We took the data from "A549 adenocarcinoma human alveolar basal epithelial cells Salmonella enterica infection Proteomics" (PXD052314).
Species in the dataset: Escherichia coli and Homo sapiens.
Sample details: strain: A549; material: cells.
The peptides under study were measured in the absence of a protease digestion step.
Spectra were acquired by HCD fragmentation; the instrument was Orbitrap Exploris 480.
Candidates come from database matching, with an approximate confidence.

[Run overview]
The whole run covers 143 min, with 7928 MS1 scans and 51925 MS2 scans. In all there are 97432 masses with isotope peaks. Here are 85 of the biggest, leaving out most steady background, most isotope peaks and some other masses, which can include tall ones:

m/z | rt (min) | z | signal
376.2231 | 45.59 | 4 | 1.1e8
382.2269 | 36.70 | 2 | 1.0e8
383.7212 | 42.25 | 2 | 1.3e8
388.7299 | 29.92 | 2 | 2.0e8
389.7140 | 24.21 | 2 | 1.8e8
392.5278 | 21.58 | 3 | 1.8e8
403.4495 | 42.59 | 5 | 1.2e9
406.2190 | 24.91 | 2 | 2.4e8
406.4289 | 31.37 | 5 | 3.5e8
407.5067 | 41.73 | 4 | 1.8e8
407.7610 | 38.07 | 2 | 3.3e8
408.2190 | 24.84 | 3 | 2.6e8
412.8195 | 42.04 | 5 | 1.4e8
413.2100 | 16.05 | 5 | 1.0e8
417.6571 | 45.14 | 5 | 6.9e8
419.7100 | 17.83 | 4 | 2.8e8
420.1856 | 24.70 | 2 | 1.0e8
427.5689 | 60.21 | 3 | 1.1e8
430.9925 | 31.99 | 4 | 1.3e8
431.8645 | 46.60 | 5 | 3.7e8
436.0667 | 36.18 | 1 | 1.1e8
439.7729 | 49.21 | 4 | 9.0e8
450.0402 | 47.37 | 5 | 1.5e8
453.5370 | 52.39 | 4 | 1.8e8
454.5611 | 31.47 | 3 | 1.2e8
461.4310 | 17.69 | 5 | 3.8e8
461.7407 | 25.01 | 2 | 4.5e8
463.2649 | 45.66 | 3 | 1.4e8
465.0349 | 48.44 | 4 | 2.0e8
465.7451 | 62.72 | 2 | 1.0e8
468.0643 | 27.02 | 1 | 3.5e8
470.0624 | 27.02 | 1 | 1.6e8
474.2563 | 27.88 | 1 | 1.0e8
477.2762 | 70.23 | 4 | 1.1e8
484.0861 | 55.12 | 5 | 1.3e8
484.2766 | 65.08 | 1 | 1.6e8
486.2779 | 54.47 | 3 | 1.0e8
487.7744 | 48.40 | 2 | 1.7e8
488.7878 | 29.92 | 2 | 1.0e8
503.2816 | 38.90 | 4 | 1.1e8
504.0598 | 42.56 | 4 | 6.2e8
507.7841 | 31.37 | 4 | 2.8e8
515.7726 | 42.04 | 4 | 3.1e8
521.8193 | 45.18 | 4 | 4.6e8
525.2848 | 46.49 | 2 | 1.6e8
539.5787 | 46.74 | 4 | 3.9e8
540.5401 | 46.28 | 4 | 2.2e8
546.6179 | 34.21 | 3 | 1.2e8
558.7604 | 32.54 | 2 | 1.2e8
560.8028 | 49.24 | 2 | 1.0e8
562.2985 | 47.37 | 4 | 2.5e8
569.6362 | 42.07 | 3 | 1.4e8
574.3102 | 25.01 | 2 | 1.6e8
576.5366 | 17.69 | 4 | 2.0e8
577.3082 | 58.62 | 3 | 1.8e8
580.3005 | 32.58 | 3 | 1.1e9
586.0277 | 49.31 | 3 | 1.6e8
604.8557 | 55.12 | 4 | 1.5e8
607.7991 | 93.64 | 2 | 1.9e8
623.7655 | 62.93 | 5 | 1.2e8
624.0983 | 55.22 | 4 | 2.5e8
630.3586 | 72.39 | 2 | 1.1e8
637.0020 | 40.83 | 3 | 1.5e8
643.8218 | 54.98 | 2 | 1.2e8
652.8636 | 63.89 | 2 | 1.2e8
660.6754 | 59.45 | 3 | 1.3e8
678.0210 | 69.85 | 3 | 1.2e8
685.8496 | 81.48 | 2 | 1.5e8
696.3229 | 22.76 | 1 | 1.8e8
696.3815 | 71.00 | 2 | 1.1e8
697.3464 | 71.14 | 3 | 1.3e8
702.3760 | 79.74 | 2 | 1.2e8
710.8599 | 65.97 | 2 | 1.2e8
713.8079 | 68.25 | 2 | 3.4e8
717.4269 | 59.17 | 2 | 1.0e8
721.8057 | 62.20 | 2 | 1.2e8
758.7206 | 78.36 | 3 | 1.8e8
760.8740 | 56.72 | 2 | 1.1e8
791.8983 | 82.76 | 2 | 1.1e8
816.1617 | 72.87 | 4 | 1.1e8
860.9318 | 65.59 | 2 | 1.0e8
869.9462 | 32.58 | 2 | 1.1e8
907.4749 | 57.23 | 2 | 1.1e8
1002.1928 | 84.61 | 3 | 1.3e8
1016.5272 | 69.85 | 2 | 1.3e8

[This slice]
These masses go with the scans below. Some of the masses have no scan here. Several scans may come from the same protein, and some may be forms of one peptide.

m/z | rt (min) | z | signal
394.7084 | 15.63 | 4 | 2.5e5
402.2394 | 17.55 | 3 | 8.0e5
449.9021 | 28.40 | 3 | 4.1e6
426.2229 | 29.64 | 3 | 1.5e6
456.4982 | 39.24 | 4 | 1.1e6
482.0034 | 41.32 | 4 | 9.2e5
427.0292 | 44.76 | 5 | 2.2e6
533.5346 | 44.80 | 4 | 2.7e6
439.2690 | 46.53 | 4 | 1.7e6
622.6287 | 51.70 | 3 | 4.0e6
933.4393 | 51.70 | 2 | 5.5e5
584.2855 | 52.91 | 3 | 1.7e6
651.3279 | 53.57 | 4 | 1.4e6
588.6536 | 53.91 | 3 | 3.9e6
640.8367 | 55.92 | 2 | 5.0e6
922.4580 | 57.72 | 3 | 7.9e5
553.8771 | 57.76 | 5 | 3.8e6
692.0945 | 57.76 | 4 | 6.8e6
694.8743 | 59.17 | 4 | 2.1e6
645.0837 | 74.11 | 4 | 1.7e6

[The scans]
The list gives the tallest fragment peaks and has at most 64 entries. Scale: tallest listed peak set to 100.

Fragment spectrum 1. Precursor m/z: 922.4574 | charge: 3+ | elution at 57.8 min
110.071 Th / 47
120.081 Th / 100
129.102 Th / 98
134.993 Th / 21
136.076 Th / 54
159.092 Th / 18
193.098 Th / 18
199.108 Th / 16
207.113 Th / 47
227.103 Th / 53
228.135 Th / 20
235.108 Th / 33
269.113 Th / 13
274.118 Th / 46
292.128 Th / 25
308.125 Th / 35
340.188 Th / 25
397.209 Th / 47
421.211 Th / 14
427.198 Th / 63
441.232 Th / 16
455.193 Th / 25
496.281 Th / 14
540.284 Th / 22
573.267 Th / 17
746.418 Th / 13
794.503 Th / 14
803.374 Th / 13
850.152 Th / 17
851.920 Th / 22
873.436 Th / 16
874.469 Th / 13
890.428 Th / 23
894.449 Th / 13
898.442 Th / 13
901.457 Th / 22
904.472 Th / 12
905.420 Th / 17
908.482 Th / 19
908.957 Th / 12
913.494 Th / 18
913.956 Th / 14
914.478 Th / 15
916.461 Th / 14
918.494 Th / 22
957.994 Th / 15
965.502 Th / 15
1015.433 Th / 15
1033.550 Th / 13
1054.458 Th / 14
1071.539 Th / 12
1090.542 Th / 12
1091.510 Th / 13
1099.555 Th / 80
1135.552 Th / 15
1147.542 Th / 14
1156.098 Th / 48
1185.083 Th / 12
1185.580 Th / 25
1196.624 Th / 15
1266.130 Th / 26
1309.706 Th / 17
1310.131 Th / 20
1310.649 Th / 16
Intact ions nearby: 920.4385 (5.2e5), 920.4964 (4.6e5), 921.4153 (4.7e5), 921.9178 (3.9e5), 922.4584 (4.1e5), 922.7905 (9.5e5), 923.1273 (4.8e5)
Assigned peaks: 269.113 [y2], 397.209 [y3], 199.108 [y3^2+], 496.281 [y4], 746.418 [y6], 918.494 [y8], 1033.550 [y9], 1099.555 [y19^2+], 1156.098 [y20^2+], 1266.130 [y22^2+], 873.436 [y23^3+], 235.108 [b2], 292.128 [b3], 455.193 [b4], 1135.552 [b20^2+], 1185.083 [b21^2+], 1090.542 [y19-H2O^2+], 274.118 [b3-H2O], 207.113 [a2], 427.198 [a4], 916.461 [p-H2O^3+], 308.125 [internal-SGY], 421.211 [internal-SGYL], 110.071 [Imm-H], 120.081 [Imm-F], 136.076 [Imm-Y], 159.092 [Imm-W], 1185.580 [b21^2+ 13C]
Ranking:
* FSGYLGTDQSKWKAYDATHLVKSY [0.90]
Protein: S-formylglutathione hydrolase (ESD, P10768)

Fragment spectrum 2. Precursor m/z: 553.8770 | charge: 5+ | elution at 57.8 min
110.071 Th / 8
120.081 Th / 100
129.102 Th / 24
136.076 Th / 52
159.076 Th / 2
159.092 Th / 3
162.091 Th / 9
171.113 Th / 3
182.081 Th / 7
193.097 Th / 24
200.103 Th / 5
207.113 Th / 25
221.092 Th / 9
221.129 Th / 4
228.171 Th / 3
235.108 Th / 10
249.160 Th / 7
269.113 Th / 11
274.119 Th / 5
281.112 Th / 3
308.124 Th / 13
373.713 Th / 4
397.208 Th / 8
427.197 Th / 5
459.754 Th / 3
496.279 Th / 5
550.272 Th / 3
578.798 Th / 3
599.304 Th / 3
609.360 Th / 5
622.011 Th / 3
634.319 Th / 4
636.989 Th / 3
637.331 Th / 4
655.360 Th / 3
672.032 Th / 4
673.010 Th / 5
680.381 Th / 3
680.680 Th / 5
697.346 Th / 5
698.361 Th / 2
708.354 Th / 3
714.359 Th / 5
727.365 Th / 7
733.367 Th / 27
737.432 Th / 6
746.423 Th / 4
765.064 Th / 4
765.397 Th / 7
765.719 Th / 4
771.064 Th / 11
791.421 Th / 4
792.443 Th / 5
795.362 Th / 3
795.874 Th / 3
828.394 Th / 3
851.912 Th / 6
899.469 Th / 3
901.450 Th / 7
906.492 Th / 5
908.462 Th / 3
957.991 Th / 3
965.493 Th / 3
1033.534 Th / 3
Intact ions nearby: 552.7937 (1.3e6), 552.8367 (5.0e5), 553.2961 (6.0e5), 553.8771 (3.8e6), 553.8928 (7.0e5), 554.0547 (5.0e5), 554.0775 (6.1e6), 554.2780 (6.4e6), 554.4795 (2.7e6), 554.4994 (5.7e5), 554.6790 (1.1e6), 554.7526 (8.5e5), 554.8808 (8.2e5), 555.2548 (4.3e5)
The same neutral mass as scan 1, at another charge and at about the same time. Recurring here: scan 1's b2, y2, y3, y4, y6 and y9.
Assigned peaks: 182.081 [y1], 269.113 [y2], 397.208 [y3], 496.279 [y4], 609.360 [y5], 746.423 [y6], 373.713 [y6^2+], 459.754 [y8^2+], 1033.534 [y9], 634.319 [y11^2+], 698.361 [y12^2+], 680.680 [y17^3+], 714.359 [y18^3+], 733.367 [y19^3+], 771.064 [y20^3+], 235.108 [b2], 274.119 [b3-H2O], 207.113 [a2], 550.272 [p-H2O^5+], 159.076 [internal-GT], 171.113 [internal-LG], 193.097 [internal-GY-CO], 221.092 [internal-GY], 228.171 [internal-VK], 308.124 [internal-SGY], 110.071 [Imm-H], 120.081 [Imm-F], 136.076 [Imm-Y], 159.092 [Imm-W]
Ranking:
* FSGYLGTDQSKWKAYDATHLVKSY [0.99]
Protein: S-formylglutathione hydrolase (ESD, P10768)

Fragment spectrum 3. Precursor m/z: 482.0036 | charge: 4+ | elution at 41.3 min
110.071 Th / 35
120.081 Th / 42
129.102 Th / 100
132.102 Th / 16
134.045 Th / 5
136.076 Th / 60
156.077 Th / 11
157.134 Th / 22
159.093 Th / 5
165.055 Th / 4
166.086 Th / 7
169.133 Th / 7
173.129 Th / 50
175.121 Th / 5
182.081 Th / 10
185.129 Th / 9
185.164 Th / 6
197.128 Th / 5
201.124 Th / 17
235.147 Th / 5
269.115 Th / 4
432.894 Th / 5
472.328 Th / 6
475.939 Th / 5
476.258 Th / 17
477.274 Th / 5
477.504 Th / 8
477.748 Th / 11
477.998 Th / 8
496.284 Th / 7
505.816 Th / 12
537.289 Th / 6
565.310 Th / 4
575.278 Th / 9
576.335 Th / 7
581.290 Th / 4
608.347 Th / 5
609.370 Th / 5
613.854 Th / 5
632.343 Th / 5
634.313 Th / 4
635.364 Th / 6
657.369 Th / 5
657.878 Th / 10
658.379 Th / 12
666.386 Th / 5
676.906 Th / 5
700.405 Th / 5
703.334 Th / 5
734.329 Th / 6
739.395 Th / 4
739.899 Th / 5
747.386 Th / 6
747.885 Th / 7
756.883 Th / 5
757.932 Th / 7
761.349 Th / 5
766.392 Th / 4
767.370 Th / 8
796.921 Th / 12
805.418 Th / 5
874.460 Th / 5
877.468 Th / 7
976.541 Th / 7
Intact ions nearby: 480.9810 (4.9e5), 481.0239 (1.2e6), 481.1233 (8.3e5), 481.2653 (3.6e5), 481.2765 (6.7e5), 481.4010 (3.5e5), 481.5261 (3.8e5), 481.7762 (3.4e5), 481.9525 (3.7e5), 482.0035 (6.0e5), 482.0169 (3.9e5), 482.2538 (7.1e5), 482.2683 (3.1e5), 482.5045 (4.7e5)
Relative to scan 2, the neutral mass is about 840.36 Da lighter. Recurring here: that scan's y1, y2, y4, y5 and y11^2+.
Assigned peaks: 182.081 [y1], 269.115 [y2], 496.284 [y4], 609.370 [y5], 634.313 [y11^2+], 658.379 [b5], 874.460 [b7-H2O], 581.290 [b10-H2O^2+], 477.504 [p-H2O^4+], 477.748 [p-NH3^4+], 110.071 [Imm-H], 136.076 [Imm-Y], 159.093 [Imm-W], 477.998 [p-NH3^4+ 13C]
Ranking:
* QSKWKAYDATHLVKSY [0.90]
Protein: S-formylglutathione hydrolase (ESD, P10768)

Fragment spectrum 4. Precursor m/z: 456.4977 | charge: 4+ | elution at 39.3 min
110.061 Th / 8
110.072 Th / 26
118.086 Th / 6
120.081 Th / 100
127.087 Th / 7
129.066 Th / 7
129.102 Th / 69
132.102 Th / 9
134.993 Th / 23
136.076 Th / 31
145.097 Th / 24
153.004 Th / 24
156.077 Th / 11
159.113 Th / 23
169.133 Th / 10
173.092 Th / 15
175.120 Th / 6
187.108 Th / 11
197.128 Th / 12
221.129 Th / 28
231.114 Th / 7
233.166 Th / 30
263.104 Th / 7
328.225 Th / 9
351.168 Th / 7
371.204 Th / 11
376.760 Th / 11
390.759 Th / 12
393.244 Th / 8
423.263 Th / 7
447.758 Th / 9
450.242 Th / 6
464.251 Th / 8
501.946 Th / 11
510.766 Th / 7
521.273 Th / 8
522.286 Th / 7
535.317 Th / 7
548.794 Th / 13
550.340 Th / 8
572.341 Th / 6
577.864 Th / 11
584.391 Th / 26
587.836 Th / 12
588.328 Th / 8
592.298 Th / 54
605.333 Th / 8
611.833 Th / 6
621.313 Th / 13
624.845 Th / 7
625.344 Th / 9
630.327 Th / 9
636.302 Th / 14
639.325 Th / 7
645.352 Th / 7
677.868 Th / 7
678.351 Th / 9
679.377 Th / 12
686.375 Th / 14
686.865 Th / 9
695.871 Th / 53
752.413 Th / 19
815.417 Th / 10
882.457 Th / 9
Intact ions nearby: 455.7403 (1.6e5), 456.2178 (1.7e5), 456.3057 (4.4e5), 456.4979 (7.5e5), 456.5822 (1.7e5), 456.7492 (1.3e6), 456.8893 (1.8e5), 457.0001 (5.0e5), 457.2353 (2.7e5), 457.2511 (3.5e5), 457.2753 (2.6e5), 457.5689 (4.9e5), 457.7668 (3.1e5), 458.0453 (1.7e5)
Assigned peaks: 132.102 [y1], 423.263 [y3], 587.836 [y9^2+], 645.352 [y10^2+], 695.871 [y11^2+], 464.251 [y11^3+], 752.413 [y12^2+], 501.946 [y12^3+], 173.092 [b2], 450.242 [b8^2+], 686.865 [y11-H2O^2+], 145.097 [a2], 110.072 [Imm-H], 120.081 [Imm-F], 136.076 [Imm-Y]
Ranking:
* ATFITDHIRHHAKYL [0.99]
Protein: S-formylglutathione hydrolase (ESD, P10768)

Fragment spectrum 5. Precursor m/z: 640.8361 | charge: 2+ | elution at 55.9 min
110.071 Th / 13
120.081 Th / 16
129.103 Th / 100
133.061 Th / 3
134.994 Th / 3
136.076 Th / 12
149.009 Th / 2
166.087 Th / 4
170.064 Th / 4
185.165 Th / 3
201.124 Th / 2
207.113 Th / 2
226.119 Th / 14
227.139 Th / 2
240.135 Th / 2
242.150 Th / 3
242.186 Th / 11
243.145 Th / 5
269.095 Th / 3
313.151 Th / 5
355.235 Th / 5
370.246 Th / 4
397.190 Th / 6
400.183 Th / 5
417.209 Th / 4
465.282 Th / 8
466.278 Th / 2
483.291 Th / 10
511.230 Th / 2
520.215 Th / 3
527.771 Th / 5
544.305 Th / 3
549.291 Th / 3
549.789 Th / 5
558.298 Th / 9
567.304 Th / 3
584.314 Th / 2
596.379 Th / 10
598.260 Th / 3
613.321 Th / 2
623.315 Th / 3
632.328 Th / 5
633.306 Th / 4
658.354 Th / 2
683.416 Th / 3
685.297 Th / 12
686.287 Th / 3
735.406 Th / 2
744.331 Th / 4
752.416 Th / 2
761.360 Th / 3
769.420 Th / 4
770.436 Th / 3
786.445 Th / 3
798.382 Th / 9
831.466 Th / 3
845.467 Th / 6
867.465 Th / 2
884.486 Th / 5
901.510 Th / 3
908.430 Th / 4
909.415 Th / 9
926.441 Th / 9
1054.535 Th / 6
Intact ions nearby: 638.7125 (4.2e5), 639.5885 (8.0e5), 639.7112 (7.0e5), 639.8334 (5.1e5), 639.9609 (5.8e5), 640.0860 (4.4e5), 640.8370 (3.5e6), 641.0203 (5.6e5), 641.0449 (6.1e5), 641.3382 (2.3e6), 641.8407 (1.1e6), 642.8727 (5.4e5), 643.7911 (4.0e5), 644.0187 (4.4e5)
Assigned peaks: 166.087 [y1], 269.095 [y2], 397.190 [y3], 511.230 [y4], 598.260 [y5], 685.297 [y6], 798.382 [y7], 926.441 [y8], 1054.535 [y9], 527.771 [y9^2+], 584.314 [y10^2+], 227.139 [b2], 355.235 [b3], 483.291 [b4], 596.379 [b5], 770.436 [b7], 884.486 [b8], 558.298 [b10^2+], 908.430 [y8-H2O], 909.415 [y8-NH3], 465.282 [b4-H2O], 867.465 [b8-NH3], 549.291 [b10-H2O^2+], 549.789 [b10-NH3^2+], 632.328 [p-NH3^2+], 370.246 [internal-LKQ], 417.209 [internal-SSNK], 120.081 [Imm-F]
Ranking:
* [+42.0106]-ALKQISSNKCF [0.99]
Protein: S-formylglutathione hydrolase (ESD, P10768)

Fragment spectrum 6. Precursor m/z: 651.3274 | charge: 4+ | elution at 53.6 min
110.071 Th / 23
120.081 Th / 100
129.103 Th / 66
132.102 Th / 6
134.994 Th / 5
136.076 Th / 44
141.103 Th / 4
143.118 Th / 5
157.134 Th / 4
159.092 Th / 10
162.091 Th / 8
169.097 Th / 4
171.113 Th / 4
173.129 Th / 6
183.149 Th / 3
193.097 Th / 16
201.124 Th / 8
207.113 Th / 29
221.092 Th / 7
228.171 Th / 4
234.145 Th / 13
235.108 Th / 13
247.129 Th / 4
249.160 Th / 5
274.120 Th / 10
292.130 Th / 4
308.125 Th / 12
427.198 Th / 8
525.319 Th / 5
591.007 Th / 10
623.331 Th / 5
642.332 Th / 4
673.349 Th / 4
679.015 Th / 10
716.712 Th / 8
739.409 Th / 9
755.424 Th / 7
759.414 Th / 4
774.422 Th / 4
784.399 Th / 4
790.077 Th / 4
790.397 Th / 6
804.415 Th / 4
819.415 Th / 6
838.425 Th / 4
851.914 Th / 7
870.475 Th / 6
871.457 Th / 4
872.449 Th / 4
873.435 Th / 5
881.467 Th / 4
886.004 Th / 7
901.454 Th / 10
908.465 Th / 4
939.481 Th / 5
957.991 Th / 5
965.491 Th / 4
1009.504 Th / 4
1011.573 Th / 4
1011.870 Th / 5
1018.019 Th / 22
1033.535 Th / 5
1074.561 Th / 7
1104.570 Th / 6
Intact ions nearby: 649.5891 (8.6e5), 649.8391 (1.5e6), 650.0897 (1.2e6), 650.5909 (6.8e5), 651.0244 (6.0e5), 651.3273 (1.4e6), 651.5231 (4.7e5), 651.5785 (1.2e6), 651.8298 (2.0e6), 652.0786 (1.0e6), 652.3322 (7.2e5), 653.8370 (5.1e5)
Against scan 2, the neutral mass is about 163.07 Da lighter. Shared peaks include scan 2's b2. Moved by the same mass, divided by the ion's charge: scan 2's y3 to 234.145 (y2 here), y9 to 870.475 (y8 here), y19^3+ to 679.015 (y18^3+ here), y20^3+ to 716.712 (y19^3+ here).
Assigned peaks: 234.145 [y2], 870.475 [y8], 1033.535 [y9], 1104.570 [y10], 881.467 [y15^2+], 1018.019 [y18^2+], 679.015 [y18^3+], 1074.561 [y19^2+], 716.712 [y19^3+], 790.077 [y21^3+], 235.108 [b2], 292.130 [b3], 790.397 [b21^3+], 1009.504 [y18-NH3^2+], 274.120 [b3-H2O], 207.113 [a2], 143.118 [internal-LG-CO], 171.113 [internal-LG], 193.097 [internal-GY-CO], 221.092 [internal-GY], 228.171 [internal-VK], 308.125 [internal-SGY], 110.071 [Imm-H], 120.081 [Imm-F], 136.076 [Imm-Y], 159.092 [Imm-W]
Ranking:
* FSGYLGTDQSKWKAYDATHLVKS [0.90]
Protein: S-formylglutathione hydrolase (ESD, P10768)

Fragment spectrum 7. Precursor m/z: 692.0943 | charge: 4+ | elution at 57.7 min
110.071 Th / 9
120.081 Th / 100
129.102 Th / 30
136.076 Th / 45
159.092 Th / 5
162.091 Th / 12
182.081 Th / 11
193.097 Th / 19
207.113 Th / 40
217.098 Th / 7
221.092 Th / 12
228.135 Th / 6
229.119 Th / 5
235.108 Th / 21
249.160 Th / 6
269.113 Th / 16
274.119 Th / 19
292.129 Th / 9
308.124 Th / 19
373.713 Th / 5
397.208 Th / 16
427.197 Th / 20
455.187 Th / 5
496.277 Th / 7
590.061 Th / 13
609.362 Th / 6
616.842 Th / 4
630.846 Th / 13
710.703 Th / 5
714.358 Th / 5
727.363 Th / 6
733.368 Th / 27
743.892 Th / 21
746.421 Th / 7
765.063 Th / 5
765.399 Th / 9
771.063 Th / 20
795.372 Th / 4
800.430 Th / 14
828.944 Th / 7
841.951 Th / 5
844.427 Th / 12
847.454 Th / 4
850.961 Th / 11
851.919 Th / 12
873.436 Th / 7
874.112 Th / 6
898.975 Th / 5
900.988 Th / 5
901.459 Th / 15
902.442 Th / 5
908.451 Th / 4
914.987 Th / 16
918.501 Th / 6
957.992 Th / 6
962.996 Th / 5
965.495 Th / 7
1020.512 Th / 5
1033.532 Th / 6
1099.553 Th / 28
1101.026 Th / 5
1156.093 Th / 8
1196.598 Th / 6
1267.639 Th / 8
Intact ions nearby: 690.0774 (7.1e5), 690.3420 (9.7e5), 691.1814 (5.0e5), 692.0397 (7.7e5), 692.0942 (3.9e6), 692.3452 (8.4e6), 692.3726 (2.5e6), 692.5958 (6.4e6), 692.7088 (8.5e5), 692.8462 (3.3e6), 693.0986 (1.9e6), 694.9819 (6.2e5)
Same neutral mass as scan 2, at another charge and at about the same time. Recurring here: that scan's y4, y5, y6, y6^2+, y9, y18^3+, y19^3+ and y20^3+.
Assigned peaks: 182.081 [y1], 269.113 [y2], 397.208 [y3], 496.277 [y4], 609.362 [y5], 746.421 [y6], 373.713 [y6^2+], 918.501 [y8], 1033.532 [y9], 1196.598 [y10], 1267.639 [y11], 898.975 [y15^2+], 962.996 [y16^2+], 1020.512 [y17^2+], 714.358 [y18^3+], 1099.553 [y19^2+], 733.368 [y19^3+], 1156.093 [y20^2+], 771.063 [y20^3+], 844.427 [y22^3+], 873.436 [y23^3+], 235.108 [b2], 292.129 [b3], 455.187 [b4], 217.098 [b2-H2O], 274.119 [b3-H2O], 207.113 [a2], 427.197 [a4], 193.097 [internal-GY-CO], 221.092 [internal-GY], 308.124 [internal-SGY], 110.071 [Imm-H], 120.081 [Imm-F], 136.076 [Imm-Y], 159.092 [Imm-W]
Ranking:
* FSGYLGTDQSKWKAYDATHLVKSY [0.99]
Protein: S-formylglutathione hydrolase (ESD, P10768)

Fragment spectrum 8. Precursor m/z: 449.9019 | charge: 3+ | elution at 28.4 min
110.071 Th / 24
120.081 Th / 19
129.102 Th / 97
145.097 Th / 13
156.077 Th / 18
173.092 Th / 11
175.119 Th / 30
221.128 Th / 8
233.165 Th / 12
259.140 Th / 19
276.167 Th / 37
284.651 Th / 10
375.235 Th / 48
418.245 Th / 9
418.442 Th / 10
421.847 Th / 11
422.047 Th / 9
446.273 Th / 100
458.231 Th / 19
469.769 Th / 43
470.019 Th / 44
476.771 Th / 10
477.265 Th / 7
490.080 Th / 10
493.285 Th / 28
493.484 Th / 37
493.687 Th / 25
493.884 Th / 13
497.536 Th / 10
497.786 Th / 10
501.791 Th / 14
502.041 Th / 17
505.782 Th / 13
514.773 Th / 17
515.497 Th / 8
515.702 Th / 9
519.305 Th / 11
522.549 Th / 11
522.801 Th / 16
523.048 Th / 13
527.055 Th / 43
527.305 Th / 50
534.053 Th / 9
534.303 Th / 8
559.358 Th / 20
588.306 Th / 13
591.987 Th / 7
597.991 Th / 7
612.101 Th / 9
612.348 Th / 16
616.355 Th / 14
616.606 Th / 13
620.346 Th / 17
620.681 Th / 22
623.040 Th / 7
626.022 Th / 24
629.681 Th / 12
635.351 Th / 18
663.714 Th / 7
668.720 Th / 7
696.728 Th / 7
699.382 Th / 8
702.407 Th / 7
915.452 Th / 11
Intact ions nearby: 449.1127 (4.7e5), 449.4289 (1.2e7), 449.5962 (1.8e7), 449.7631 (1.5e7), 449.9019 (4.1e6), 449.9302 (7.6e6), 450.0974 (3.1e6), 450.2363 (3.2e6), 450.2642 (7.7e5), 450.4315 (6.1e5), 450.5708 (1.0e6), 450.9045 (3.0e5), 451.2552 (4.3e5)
Relative to scan 4, the neutral mass is about 475.28 Da lighter. Shared peaks include that scan's b2. Shifted by that mass, divided by the ion's charge: that scan's y11^2+ to 458.231 (y7^2+ here), y12^2+ to 514.773 (y8^2+ here).
Assigned peaks: 156.077 [y1], 699.382 [y5], 915.452 [y7], 458.231 [y7^2+], 514.773 [y8^2+], 588.306 [y9^2+], 173.092 [b2], 145.097 [a2], 110.071 [Imm-H], 120.081 [Imm-F]
Ranking:
* ATFITDHIRHH [0.90]
Protein: S-formylglutathione hydrolase (ESD, P10768)

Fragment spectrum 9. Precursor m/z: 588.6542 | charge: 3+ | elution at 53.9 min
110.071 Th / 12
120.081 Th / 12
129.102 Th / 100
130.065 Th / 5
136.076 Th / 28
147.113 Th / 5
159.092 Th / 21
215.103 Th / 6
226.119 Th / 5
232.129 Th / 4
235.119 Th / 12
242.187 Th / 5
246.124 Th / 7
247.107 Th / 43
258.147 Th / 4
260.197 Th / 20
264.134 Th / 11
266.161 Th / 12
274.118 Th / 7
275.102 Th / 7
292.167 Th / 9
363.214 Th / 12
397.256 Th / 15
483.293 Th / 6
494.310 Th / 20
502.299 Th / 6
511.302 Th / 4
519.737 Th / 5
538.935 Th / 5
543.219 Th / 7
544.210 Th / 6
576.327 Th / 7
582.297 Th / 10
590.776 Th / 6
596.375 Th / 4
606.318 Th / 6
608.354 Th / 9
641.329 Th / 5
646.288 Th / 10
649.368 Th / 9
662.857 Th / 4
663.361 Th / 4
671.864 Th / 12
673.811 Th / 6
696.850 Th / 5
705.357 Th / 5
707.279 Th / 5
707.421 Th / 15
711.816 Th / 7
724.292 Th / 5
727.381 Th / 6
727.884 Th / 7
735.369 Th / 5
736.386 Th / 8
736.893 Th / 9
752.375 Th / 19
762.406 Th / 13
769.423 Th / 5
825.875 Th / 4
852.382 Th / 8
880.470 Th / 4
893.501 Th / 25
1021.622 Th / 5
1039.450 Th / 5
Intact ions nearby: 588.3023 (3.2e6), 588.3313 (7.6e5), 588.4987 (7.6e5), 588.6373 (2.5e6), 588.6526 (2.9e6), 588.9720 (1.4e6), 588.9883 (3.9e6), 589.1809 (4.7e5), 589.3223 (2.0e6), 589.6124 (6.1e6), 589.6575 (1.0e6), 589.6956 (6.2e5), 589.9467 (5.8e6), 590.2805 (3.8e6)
Compared with scan 5, this peptide measures about 483.28 Da heavier. Shared peaks include that scan's b4 and b5. Shifted by that mass: that scan's y1 to 649.368 (y6 here), y2 to 752.375 (y7 here), y3 to 880.470 (y8 here).
Assigned peaks: 147.113 [y1], 502.299 [y5], 649.368 [y6], 752.375 [y7], 880.470 [y8], 641.329 [y12^2+], 705.357 [y13^2+], 483.293 [b4], 596.375 [b5], 129.102 [y1-H2O], 258.147 [y2-NH3], 696.850 [y13-NH3^2+], 736.386 [b14-H2O^2+], 120.081 [Imm-F], 736.893 [b14-H2O^2+ 13C]
Ranking:
* [+42.0106]-ALKQISSNKCFGGLQK [0.98]
Protein: S-formylglutathione hydrolase (ESD, P10768)

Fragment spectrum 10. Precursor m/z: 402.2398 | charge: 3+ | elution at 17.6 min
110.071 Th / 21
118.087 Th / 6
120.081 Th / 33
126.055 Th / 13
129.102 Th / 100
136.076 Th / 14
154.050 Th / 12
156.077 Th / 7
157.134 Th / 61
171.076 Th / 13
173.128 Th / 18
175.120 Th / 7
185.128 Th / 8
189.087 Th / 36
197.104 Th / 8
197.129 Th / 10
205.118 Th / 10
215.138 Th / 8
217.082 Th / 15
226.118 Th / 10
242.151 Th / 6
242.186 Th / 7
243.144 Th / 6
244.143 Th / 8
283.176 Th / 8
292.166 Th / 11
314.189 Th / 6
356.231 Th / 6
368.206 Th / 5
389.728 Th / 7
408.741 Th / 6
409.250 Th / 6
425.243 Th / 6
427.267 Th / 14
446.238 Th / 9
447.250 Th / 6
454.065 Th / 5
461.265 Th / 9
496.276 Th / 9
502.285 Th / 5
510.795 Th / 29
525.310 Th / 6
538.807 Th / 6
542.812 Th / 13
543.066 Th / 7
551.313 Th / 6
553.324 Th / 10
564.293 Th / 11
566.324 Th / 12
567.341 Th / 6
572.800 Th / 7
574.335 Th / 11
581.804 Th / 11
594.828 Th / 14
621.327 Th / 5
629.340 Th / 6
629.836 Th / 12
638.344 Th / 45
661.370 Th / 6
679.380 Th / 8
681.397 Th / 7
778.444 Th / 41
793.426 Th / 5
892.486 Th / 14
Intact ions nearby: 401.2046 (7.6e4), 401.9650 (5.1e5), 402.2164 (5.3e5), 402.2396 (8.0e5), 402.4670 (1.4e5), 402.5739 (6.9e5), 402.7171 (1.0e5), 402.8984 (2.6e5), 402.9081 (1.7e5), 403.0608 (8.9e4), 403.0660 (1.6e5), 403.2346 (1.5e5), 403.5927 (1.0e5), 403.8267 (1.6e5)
Assigned peaks: 118.087 [y1], 205.118 [y2], 496.276 [y4], 681.397 [y6], 778.444 [y7], 389.728 [y7^2+], 892.486 [y8], 510.795 [y9^2+], 567.341 [y10^2+], 185.128 [b2], 427.267 [b4], 502.285 [y9-NH3^2+], 409.250 [b4-H2O], 157.134 [a2], 283.176 [internal-PGK], 356.231 [internal-LKN], 446.238 [internal-PGKY], 574.335 [internal-PGKYK], 661.370 [internal-PGKYKS], 136.076 [Imm-Y]
Ranking:
* ALKNPGKYKSV [0.99]
Protein: S-formylglutathione hydrolase (ESD, P10768)

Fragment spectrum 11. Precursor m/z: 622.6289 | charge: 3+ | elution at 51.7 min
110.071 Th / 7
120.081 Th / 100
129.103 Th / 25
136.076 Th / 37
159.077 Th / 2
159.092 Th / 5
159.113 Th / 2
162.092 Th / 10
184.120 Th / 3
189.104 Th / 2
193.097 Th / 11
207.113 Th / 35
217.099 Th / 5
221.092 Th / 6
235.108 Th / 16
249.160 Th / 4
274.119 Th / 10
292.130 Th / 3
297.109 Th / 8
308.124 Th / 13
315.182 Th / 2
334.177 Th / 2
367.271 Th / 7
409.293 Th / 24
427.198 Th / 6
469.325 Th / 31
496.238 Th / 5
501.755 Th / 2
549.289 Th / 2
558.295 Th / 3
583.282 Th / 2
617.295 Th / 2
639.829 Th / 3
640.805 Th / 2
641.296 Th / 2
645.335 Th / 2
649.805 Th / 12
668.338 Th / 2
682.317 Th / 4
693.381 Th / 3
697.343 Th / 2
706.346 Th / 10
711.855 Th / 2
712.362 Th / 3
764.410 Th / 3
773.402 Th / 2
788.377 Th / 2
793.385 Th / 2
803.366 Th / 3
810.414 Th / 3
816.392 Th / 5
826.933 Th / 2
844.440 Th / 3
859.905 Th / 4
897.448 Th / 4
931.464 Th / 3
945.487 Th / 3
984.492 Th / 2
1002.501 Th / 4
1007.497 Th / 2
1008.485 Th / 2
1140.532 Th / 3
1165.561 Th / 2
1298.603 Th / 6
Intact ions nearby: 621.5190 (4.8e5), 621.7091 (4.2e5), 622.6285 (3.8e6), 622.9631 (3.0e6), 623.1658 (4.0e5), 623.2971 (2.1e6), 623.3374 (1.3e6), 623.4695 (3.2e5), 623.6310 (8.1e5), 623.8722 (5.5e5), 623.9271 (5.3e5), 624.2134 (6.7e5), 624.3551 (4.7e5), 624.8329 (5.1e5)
Against scan 6, this peptide measures about 736.42 Da lighter. Recurring here: scan 6's b2 and b3. Shifted by that mass, divided by the ion's charge: scan 6's y18^2+ to 649.805 (y11^2+ here), y19^2+ to 706.346 (y12^2+ here).
Assigned peaks: 297.109 [y2], 496.238 [y4], 682.317 [y5], 810.414 [y6], 897.448 [y7], 1140.532 [y9], 1298.603 [y11], 649.805 [y11^2+], 706.346 [y12^2+], 816.392 [y14^2+], 859.905 [y15^2+], 235.108 [b2], 292.130 [b3], 793.385 [y6-NH3], 1007.497 [y8-H2O], 1008.485 [y8-NH3], 640.805 [y11-H2O^2+], 641.296 [y11-NH3^2+], 697.343 [y12-H2O^2+], 217.099 [b2-H2O], 274.119 [b3-H2O], 207.113 [a2], 159.077 [internal-GT], 193.097 [internal-GY-CO], 221.092 [internal-GY], 308.124 [internal-SGY], 315.182 [internal-KW], 334.177 [internal-GYL], 120.081 [Imm-F], 136.076 [Imm-Y], 159.092 [Imm-W]
Ranking:
* FSGYLGTDQSKWKAYD [0.99]
Protein: S-formylglutathione hydrolase (ESD, P10768)

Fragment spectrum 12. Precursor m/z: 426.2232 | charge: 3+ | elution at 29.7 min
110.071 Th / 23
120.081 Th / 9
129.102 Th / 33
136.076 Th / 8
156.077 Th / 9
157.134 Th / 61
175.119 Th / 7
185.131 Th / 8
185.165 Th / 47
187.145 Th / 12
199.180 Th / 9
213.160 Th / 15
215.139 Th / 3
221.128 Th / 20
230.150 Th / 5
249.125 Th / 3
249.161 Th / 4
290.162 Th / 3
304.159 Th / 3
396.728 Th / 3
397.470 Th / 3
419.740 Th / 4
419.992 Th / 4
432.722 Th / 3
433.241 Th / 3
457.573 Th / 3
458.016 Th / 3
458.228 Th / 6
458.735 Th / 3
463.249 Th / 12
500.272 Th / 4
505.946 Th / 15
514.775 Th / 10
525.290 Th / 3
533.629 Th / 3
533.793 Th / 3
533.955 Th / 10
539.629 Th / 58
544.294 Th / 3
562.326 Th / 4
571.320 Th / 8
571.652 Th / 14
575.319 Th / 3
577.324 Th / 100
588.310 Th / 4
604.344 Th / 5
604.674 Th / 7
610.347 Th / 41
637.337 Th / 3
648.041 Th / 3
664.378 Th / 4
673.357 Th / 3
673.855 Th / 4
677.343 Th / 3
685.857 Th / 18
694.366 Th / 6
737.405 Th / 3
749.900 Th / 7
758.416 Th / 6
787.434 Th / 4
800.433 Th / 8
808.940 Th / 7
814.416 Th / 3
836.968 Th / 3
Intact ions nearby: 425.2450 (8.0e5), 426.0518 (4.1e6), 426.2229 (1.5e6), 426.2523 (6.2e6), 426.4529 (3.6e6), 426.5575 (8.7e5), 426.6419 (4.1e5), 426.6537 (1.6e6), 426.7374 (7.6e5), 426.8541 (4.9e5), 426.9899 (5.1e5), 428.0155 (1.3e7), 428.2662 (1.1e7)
Relative to scan 8, the neutral mass is about 71.04 Da lighter. The peaks in common include that scan's y1, y7^2+, y8^2+ and y9^2+.
Assigned peaks: 156.077 [y1], 562.326 [y4], 814.416 [y6], 458.228 [y7^2+], 514.775 [y8^2+], 588.310 [y9^2+], 249.125 [b2], 463.249 [b4], 221.128 [a2], 110.071 [Imm-H], 120.081 [Imm-F]
Ranking:
* TFITDHIRHH [0.90]
Protein: S-formylglutathione hydrolase (ESD, P10768)

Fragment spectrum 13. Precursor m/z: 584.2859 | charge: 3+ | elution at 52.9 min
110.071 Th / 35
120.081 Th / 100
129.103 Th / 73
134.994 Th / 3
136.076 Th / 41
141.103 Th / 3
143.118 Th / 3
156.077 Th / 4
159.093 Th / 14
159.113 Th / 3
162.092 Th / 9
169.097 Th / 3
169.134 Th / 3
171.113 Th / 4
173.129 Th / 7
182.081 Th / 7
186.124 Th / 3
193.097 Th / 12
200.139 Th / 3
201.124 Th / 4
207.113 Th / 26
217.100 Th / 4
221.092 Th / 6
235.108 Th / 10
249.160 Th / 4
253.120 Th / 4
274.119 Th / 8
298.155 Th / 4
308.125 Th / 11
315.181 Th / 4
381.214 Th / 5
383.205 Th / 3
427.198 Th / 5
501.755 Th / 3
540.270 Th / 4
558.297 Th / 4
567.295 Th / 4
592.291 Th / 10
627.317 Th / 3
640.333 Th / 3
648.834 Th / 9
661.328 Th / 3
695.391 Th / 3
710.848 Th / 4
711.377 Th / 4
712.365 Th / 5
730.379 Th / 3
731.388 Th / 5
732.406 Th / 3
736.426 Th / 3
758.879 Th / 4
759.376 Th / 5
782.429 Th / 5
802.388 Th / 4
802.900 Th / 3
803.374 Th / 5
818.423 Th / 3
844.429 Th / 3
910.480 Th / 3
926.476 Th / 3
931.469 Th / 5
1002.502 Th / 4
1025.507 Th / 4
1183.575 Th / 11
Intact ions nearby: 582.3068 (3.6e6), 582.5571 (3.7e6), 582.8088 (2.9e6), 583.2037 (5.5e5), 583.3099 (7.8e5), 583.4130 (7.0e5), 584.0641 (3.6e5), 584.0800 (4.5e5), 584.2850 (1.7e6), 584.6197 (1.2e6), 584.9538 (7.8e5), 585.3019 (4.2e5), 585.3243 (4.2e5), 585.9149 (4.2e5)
Against scan 11, this peptide measures about 115.03 Da lighter. The peaks in common include scan 11's b2. Moved by the same mass: that scan's y2 to 182.081 (y1 here), y4 to 381.214 (y3 here), y5 to 567.295 (y4 here), y6 to 695.391 (y5 here), y7 to 782.429 (y6 here).
Assigned peaks: 182.081 [y1], 253.120 [y2], 381.214 [y3], 567.295 [y4], 695.391 [y5], 782.429 [y6], 910.480 [y7], 1025.507 [y8], 1183.575 [y10], 592.291 [y10^2+], 648.834 [y11^2+], 758.879 [y13^2+], 802.388 [y14^2+], 235.108 [b2], 383.205 [y6-NH3^2+], 217.100 [b2-H2O], 274.119 [b3-H2O], 207.113 [a2], 143.118 [internal-LG-CO], 171.113 [internal-LG], 193.097 [internal-GY-CO], 200.139 [internal-KA], 221.092 [internal-GY], 308.125 [internal-SGY], 315.181 [internal-KW], 120.081 [Imm-F], 136.076 [Imm-Y], 159.093 [Imm-W], 759.376 [y13^2+ 13C]
Ranking:
* FSGYLGTDQSKWKAY [0.99]
Protein: S-formylglutathione hydrolase (ESD, P10768)

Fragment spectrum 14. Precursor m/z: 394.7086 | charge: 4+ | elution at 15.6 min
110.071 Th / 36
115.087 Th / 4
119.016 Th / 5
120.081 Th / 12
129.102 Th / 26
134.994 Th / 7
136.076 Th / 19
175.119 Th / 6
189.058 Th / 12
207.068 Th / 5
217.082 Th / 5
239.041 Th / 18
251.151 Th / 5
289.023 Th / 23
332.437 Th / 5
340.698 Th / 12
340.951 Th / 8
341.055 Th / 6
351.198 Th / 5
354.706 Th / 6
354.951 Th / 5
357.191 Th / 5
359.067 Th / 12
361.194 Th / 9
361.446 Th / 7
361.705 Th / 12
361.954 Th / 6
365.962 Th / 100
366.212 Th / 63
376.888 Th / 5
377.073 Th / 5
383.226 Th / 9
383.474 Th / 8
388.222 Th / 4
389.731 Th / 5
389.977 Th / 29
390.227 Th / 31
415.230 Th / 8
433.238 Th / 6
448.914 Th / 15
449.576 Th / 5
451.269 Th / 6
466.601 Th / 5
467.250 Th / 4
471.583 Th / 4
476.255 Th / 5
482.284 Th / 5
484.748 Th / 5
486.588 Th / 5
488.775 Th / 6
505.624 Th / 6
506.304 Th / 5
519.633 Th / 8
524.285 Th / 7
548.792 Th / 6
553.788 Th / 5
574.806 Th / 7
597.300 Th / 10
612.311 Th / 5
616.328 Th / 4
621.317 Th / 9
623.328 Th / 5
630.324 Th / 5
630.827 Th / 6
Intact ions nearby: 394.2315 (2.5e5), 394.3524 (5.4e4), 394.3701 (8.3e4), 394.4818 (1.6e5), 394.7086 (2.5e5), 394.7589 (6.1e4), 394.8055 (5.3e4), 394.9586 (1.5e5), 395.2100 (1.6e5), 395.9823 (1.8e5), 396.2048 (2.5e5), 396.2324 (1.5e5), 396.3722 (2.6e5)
Assigned peaks: 217.082 [b2], 623.328 [b5], 484.748 [b8^2+], 548.792 [b9^2+], 630.324 [b10^2+], 621.317 [b10-H2O^2+], 110.071 [Imm-H], 136.076 [Imm-Y], 630.827 [b10^2+ 13C]
Ranking:
* TDHIRHHAKYLNA [0.90]
Protein: S-formylglutathione hydrolase (ESD, P10768)

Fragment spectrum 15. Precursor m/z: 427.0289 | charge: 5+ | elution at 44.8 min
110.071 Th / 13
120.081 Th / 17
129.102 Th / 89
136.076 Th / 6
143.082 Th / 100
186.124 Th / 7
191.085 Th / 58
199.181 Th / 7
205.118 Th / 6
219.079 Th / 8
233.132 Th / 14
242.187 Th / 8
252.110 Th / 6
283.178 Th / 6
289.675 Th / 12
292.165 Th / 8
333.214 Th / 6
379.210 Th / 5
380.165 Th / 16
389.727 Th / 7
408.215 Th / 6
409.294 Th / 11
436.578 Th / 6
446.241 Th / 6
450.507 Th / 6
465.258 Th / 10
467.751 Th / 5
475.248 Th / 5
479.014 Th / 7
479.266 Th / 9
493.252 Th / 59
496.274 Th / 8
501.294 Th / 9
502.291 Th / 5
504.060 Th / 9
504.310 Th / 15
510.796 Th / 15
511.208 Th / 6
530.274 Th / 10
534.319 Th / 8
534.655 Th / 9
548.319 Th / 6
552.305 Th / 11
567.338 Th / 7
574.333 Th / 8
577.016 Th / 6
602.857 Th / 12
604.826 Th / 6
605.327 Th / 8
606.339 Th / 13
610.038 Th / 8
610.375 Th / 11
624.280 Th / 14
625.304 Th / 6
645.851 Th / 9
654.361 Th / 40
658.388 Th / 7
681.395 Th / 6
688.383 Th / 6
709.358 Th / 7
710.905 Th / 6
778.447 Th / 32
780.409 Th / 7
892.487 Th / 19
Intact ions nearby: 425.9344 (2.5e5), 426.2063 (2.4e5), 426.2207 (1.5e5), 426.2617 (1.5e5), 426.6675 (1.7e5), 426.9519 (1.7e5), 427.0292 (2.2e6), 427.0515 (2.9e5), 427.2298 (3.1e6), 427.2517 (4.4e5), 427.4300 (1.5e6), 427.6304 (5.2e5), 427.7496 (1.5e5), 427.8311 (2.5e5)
Relative to scan 10, the neutral mass is about 926.41 Da heavier. Shared peaks include that scan's y2, y4, y6, y7, y7^2+, y8, y9^2+ and y10^2+.
Assigned peaks: 205.118 [y2], 333.214 [y3], 496.274 [y4], 681.395 [y6], 778.447 [y7], 389.727 [y7^2+], 892.487 [y8], 510.796 [y9^2+], 567.338 [y10^2+], 602.857 [y11^2+], 654.361 [y12^2+], 436.578 [y12^3+], 710.905 [y13^2+], 219.079 [b2], 645.851 [y12-NH3^2+], 191.085 [a2], 252.110 [internal-GGH], 283.178 [internal-PGK], 379.210 [internal-HGAL], 446.241 [internal-PGKY], 574.333 [internal-PGKYK], 110.071 [Imm-H], 136.076 [Imm-Y]
Ranking:
* SMGGHGALICALKNPGKYKSV [0.99]
Protein: S-formylglutathione hydrolase (ESD, P10768)

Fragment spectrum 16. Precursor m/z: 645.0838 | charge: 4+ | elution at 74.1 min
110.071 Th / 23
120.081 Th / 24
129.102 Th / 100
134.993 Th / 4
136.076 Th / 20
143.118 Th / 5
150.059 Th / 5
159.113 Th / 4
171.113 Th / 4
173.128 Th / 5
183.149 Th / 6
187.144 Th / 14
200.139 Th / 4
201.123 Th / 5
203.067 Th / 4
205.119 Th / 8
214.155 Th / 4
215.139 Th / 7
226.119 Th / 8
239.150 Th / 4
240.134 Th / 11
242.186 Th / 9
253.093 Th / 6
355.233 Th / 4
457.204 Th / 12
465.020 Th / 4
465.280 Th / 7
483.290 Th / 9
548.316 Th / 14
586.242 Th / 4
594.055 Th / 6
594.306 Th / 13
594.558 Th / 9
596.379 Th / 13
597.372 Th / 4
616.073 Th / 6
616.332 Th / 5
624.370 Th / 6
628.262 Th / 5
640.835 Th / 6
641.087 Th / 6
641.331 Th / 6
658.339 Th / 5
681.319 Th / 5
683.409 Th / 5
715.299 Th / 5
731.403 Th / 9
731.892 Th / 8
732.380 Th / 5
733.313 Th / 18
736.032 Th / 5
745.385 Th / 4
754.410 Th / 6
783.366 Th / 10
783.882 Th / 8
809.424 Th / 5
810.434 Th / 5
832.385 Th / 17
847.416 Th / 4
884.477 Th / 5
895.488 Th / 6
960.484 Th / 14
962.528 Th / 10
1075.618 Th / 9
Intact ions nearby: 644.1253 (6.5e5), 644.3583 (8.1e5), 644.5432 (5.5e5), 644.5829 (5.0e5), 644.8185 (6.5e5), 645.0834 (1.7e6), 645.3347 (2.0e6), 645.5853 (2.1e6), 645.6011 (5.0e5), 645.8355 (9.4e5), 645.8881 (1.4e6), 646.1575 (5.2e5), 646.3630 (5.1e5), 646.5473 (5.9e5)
Relative to scan 9, the neutral mass is about 813.37 Da heavier. The peaks in common include that scan's b4 and b5. Shifted by that mass: scan 9's y1 to 960.484 (y8 here).
Assigned peaks: 205.119 [y2], 457.204 [y4], 586.242 [y5], 733.313 [y6], 832.385 [y7], 960.484 [y8], 658.339 [y12^2+], 783.366 [y14^2+], 847.416 [y15^2+], 355.233 [b3], 483.290 [b4], 596.379 [b5], 683.409 [b6], 884.477 [b8], 745.385 [b14^2+], 809.424 [b15^2+], 715.299 [y6-H2O], 465.280 [b4-H2O], 640.835 [p-NH3^4+], 110.071 [Imm-H], 120.081 [Imm-F], 641.087 [p-NH3^4+ 13C]
Ranking:
* [+42.0106]-ALKQISSNKCFGGLQKVFEHDSV [0.99]
Protein: S-formylglutathione hydrolase (ESD, P10768)

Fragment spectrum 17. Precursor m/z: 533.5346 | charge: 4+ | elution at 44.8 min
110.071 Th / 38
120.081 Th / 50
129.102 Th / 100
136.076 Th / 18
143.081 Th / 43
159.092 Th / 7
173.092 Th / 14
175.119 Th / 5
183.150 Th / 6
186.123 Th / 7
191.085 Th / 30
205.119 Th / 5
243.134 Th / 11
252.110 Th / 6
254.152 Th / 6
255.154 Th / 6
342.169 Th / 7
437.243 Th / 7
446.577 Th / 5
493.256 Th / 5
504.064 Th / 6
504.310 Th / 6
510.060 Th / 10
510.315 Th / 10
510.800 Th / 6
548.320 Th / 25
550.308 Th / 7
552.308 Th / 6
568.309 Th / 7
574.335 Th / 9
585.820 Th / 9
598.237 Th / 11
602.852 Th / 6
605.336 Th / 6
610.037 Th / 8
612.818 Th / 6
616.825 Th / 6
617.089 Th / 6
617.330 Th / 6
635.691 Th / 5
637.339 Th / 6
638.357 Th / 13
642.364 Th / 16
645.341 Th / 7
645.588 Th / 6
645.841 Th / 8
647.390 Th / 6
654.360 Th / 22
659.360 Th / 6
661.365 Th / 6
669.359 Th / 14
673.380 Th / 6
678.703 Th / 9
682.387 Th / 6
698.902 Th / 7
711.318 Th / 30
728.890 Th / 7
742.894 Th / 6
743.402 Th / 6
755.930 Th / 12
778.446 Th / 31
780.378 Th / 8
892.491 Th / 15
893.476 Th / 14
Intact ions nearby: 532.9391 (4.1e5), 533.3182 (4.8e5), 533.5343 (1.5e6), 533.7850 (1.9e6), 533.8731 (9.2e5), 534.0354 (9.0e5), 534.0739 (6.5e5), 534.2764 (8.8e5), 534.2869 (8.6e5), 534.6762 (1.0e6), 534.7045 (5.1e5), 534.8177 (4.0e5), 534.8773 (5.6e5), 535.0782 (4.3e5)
Same neutral mass as scan 15, in a different charge state and at about the same time. Recurring here: that scan's y2, y7, y8, y9^2+, y11^2+ and y12^2+.
Assigned peaks: 205.119 [y2], 778.446 [y7], 892.491 [y8], 510.800 [y9^2+], 602.852 [y11^2+], 654.360 [y12^2+], 638.357 [y19^3+], 598.237 [b7], 711.318 [b8], 645.841 [y12-NH3^2+], 191.085 [a2], 252.110 [internal-GGH], 574.335 [internal-PGKYK], 661.365 [internal-PGKYKS], 110.071 [Imm-H], 136.076 [Imm-Y]
Ranking:
* SMGGHGALICALKNPGKYKSV [0.90]
Protein: S-formylglutathione hydrolase (ESD, P10768)

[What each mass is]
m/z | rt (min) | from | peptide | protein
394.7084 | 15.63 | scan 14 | TDHIRHHAKYLNA | ESD
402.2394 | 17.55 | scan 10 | ALKNPGKYKSV | ESD
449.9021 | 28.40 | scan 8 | ATFITDHIRHH | ESD
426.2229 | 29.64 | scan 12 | TFITDHIRHH | ESD
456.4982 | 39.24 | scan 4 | ATFITDHIRHHAKYL | ESD
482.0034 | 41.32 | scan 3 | QSKWKAYDATHLVKSY | ESD
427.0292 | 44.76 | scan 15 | SMGGHGALICALKNPGKYKSV | ESD
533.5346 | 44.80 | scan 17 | SMGGHGALICALKNPGKYKSV | ESD
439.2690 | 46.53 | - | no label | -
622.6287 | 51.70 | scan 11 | FSGYLGTDQSKWKAYD | ESD
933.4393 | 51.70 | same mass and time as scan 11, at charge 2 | FSGYLGTDQSKWKAYD | ESD
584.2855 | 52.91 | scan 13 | FSGYLGTDQSKWKAY | ESD
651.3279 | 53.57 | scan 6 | FSGYLGTDQSKWKAYDATHLVKS | ESD
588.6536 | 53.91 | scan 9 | [+42.0106]-ALKQISSNKCFGGLQK | ESD
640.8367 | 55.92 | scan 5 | [+42.0106]-ALKQISSNKCF | ESD
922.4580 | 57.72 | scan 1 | FSGYLGTDQSKWKAYDATHLVKSY | ESD
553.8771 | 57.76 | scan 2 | FSGYLGTDQSKWKAYDATHLVKSY | ESD
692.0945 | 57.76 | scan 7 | FSGYLGTDQSKWKAYDATHLVKSY | ESD
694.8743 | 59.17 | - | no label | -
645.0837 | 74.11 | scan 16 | [+42.0106]-ALKQISSNKCFGGLQKVFEHDSV | ESD

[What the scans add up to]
- Scans 1, 2, 3, 4, 5, 6, 7, 8, 9, 10, 11, 12, 13, 14, 15, 16 and 17: 14 peptides of S-formylglutathione hydrolase (ESD, P10768). These scans cover residues 2-24, 149-169, 188-211 and 266-282 of its 282 residues.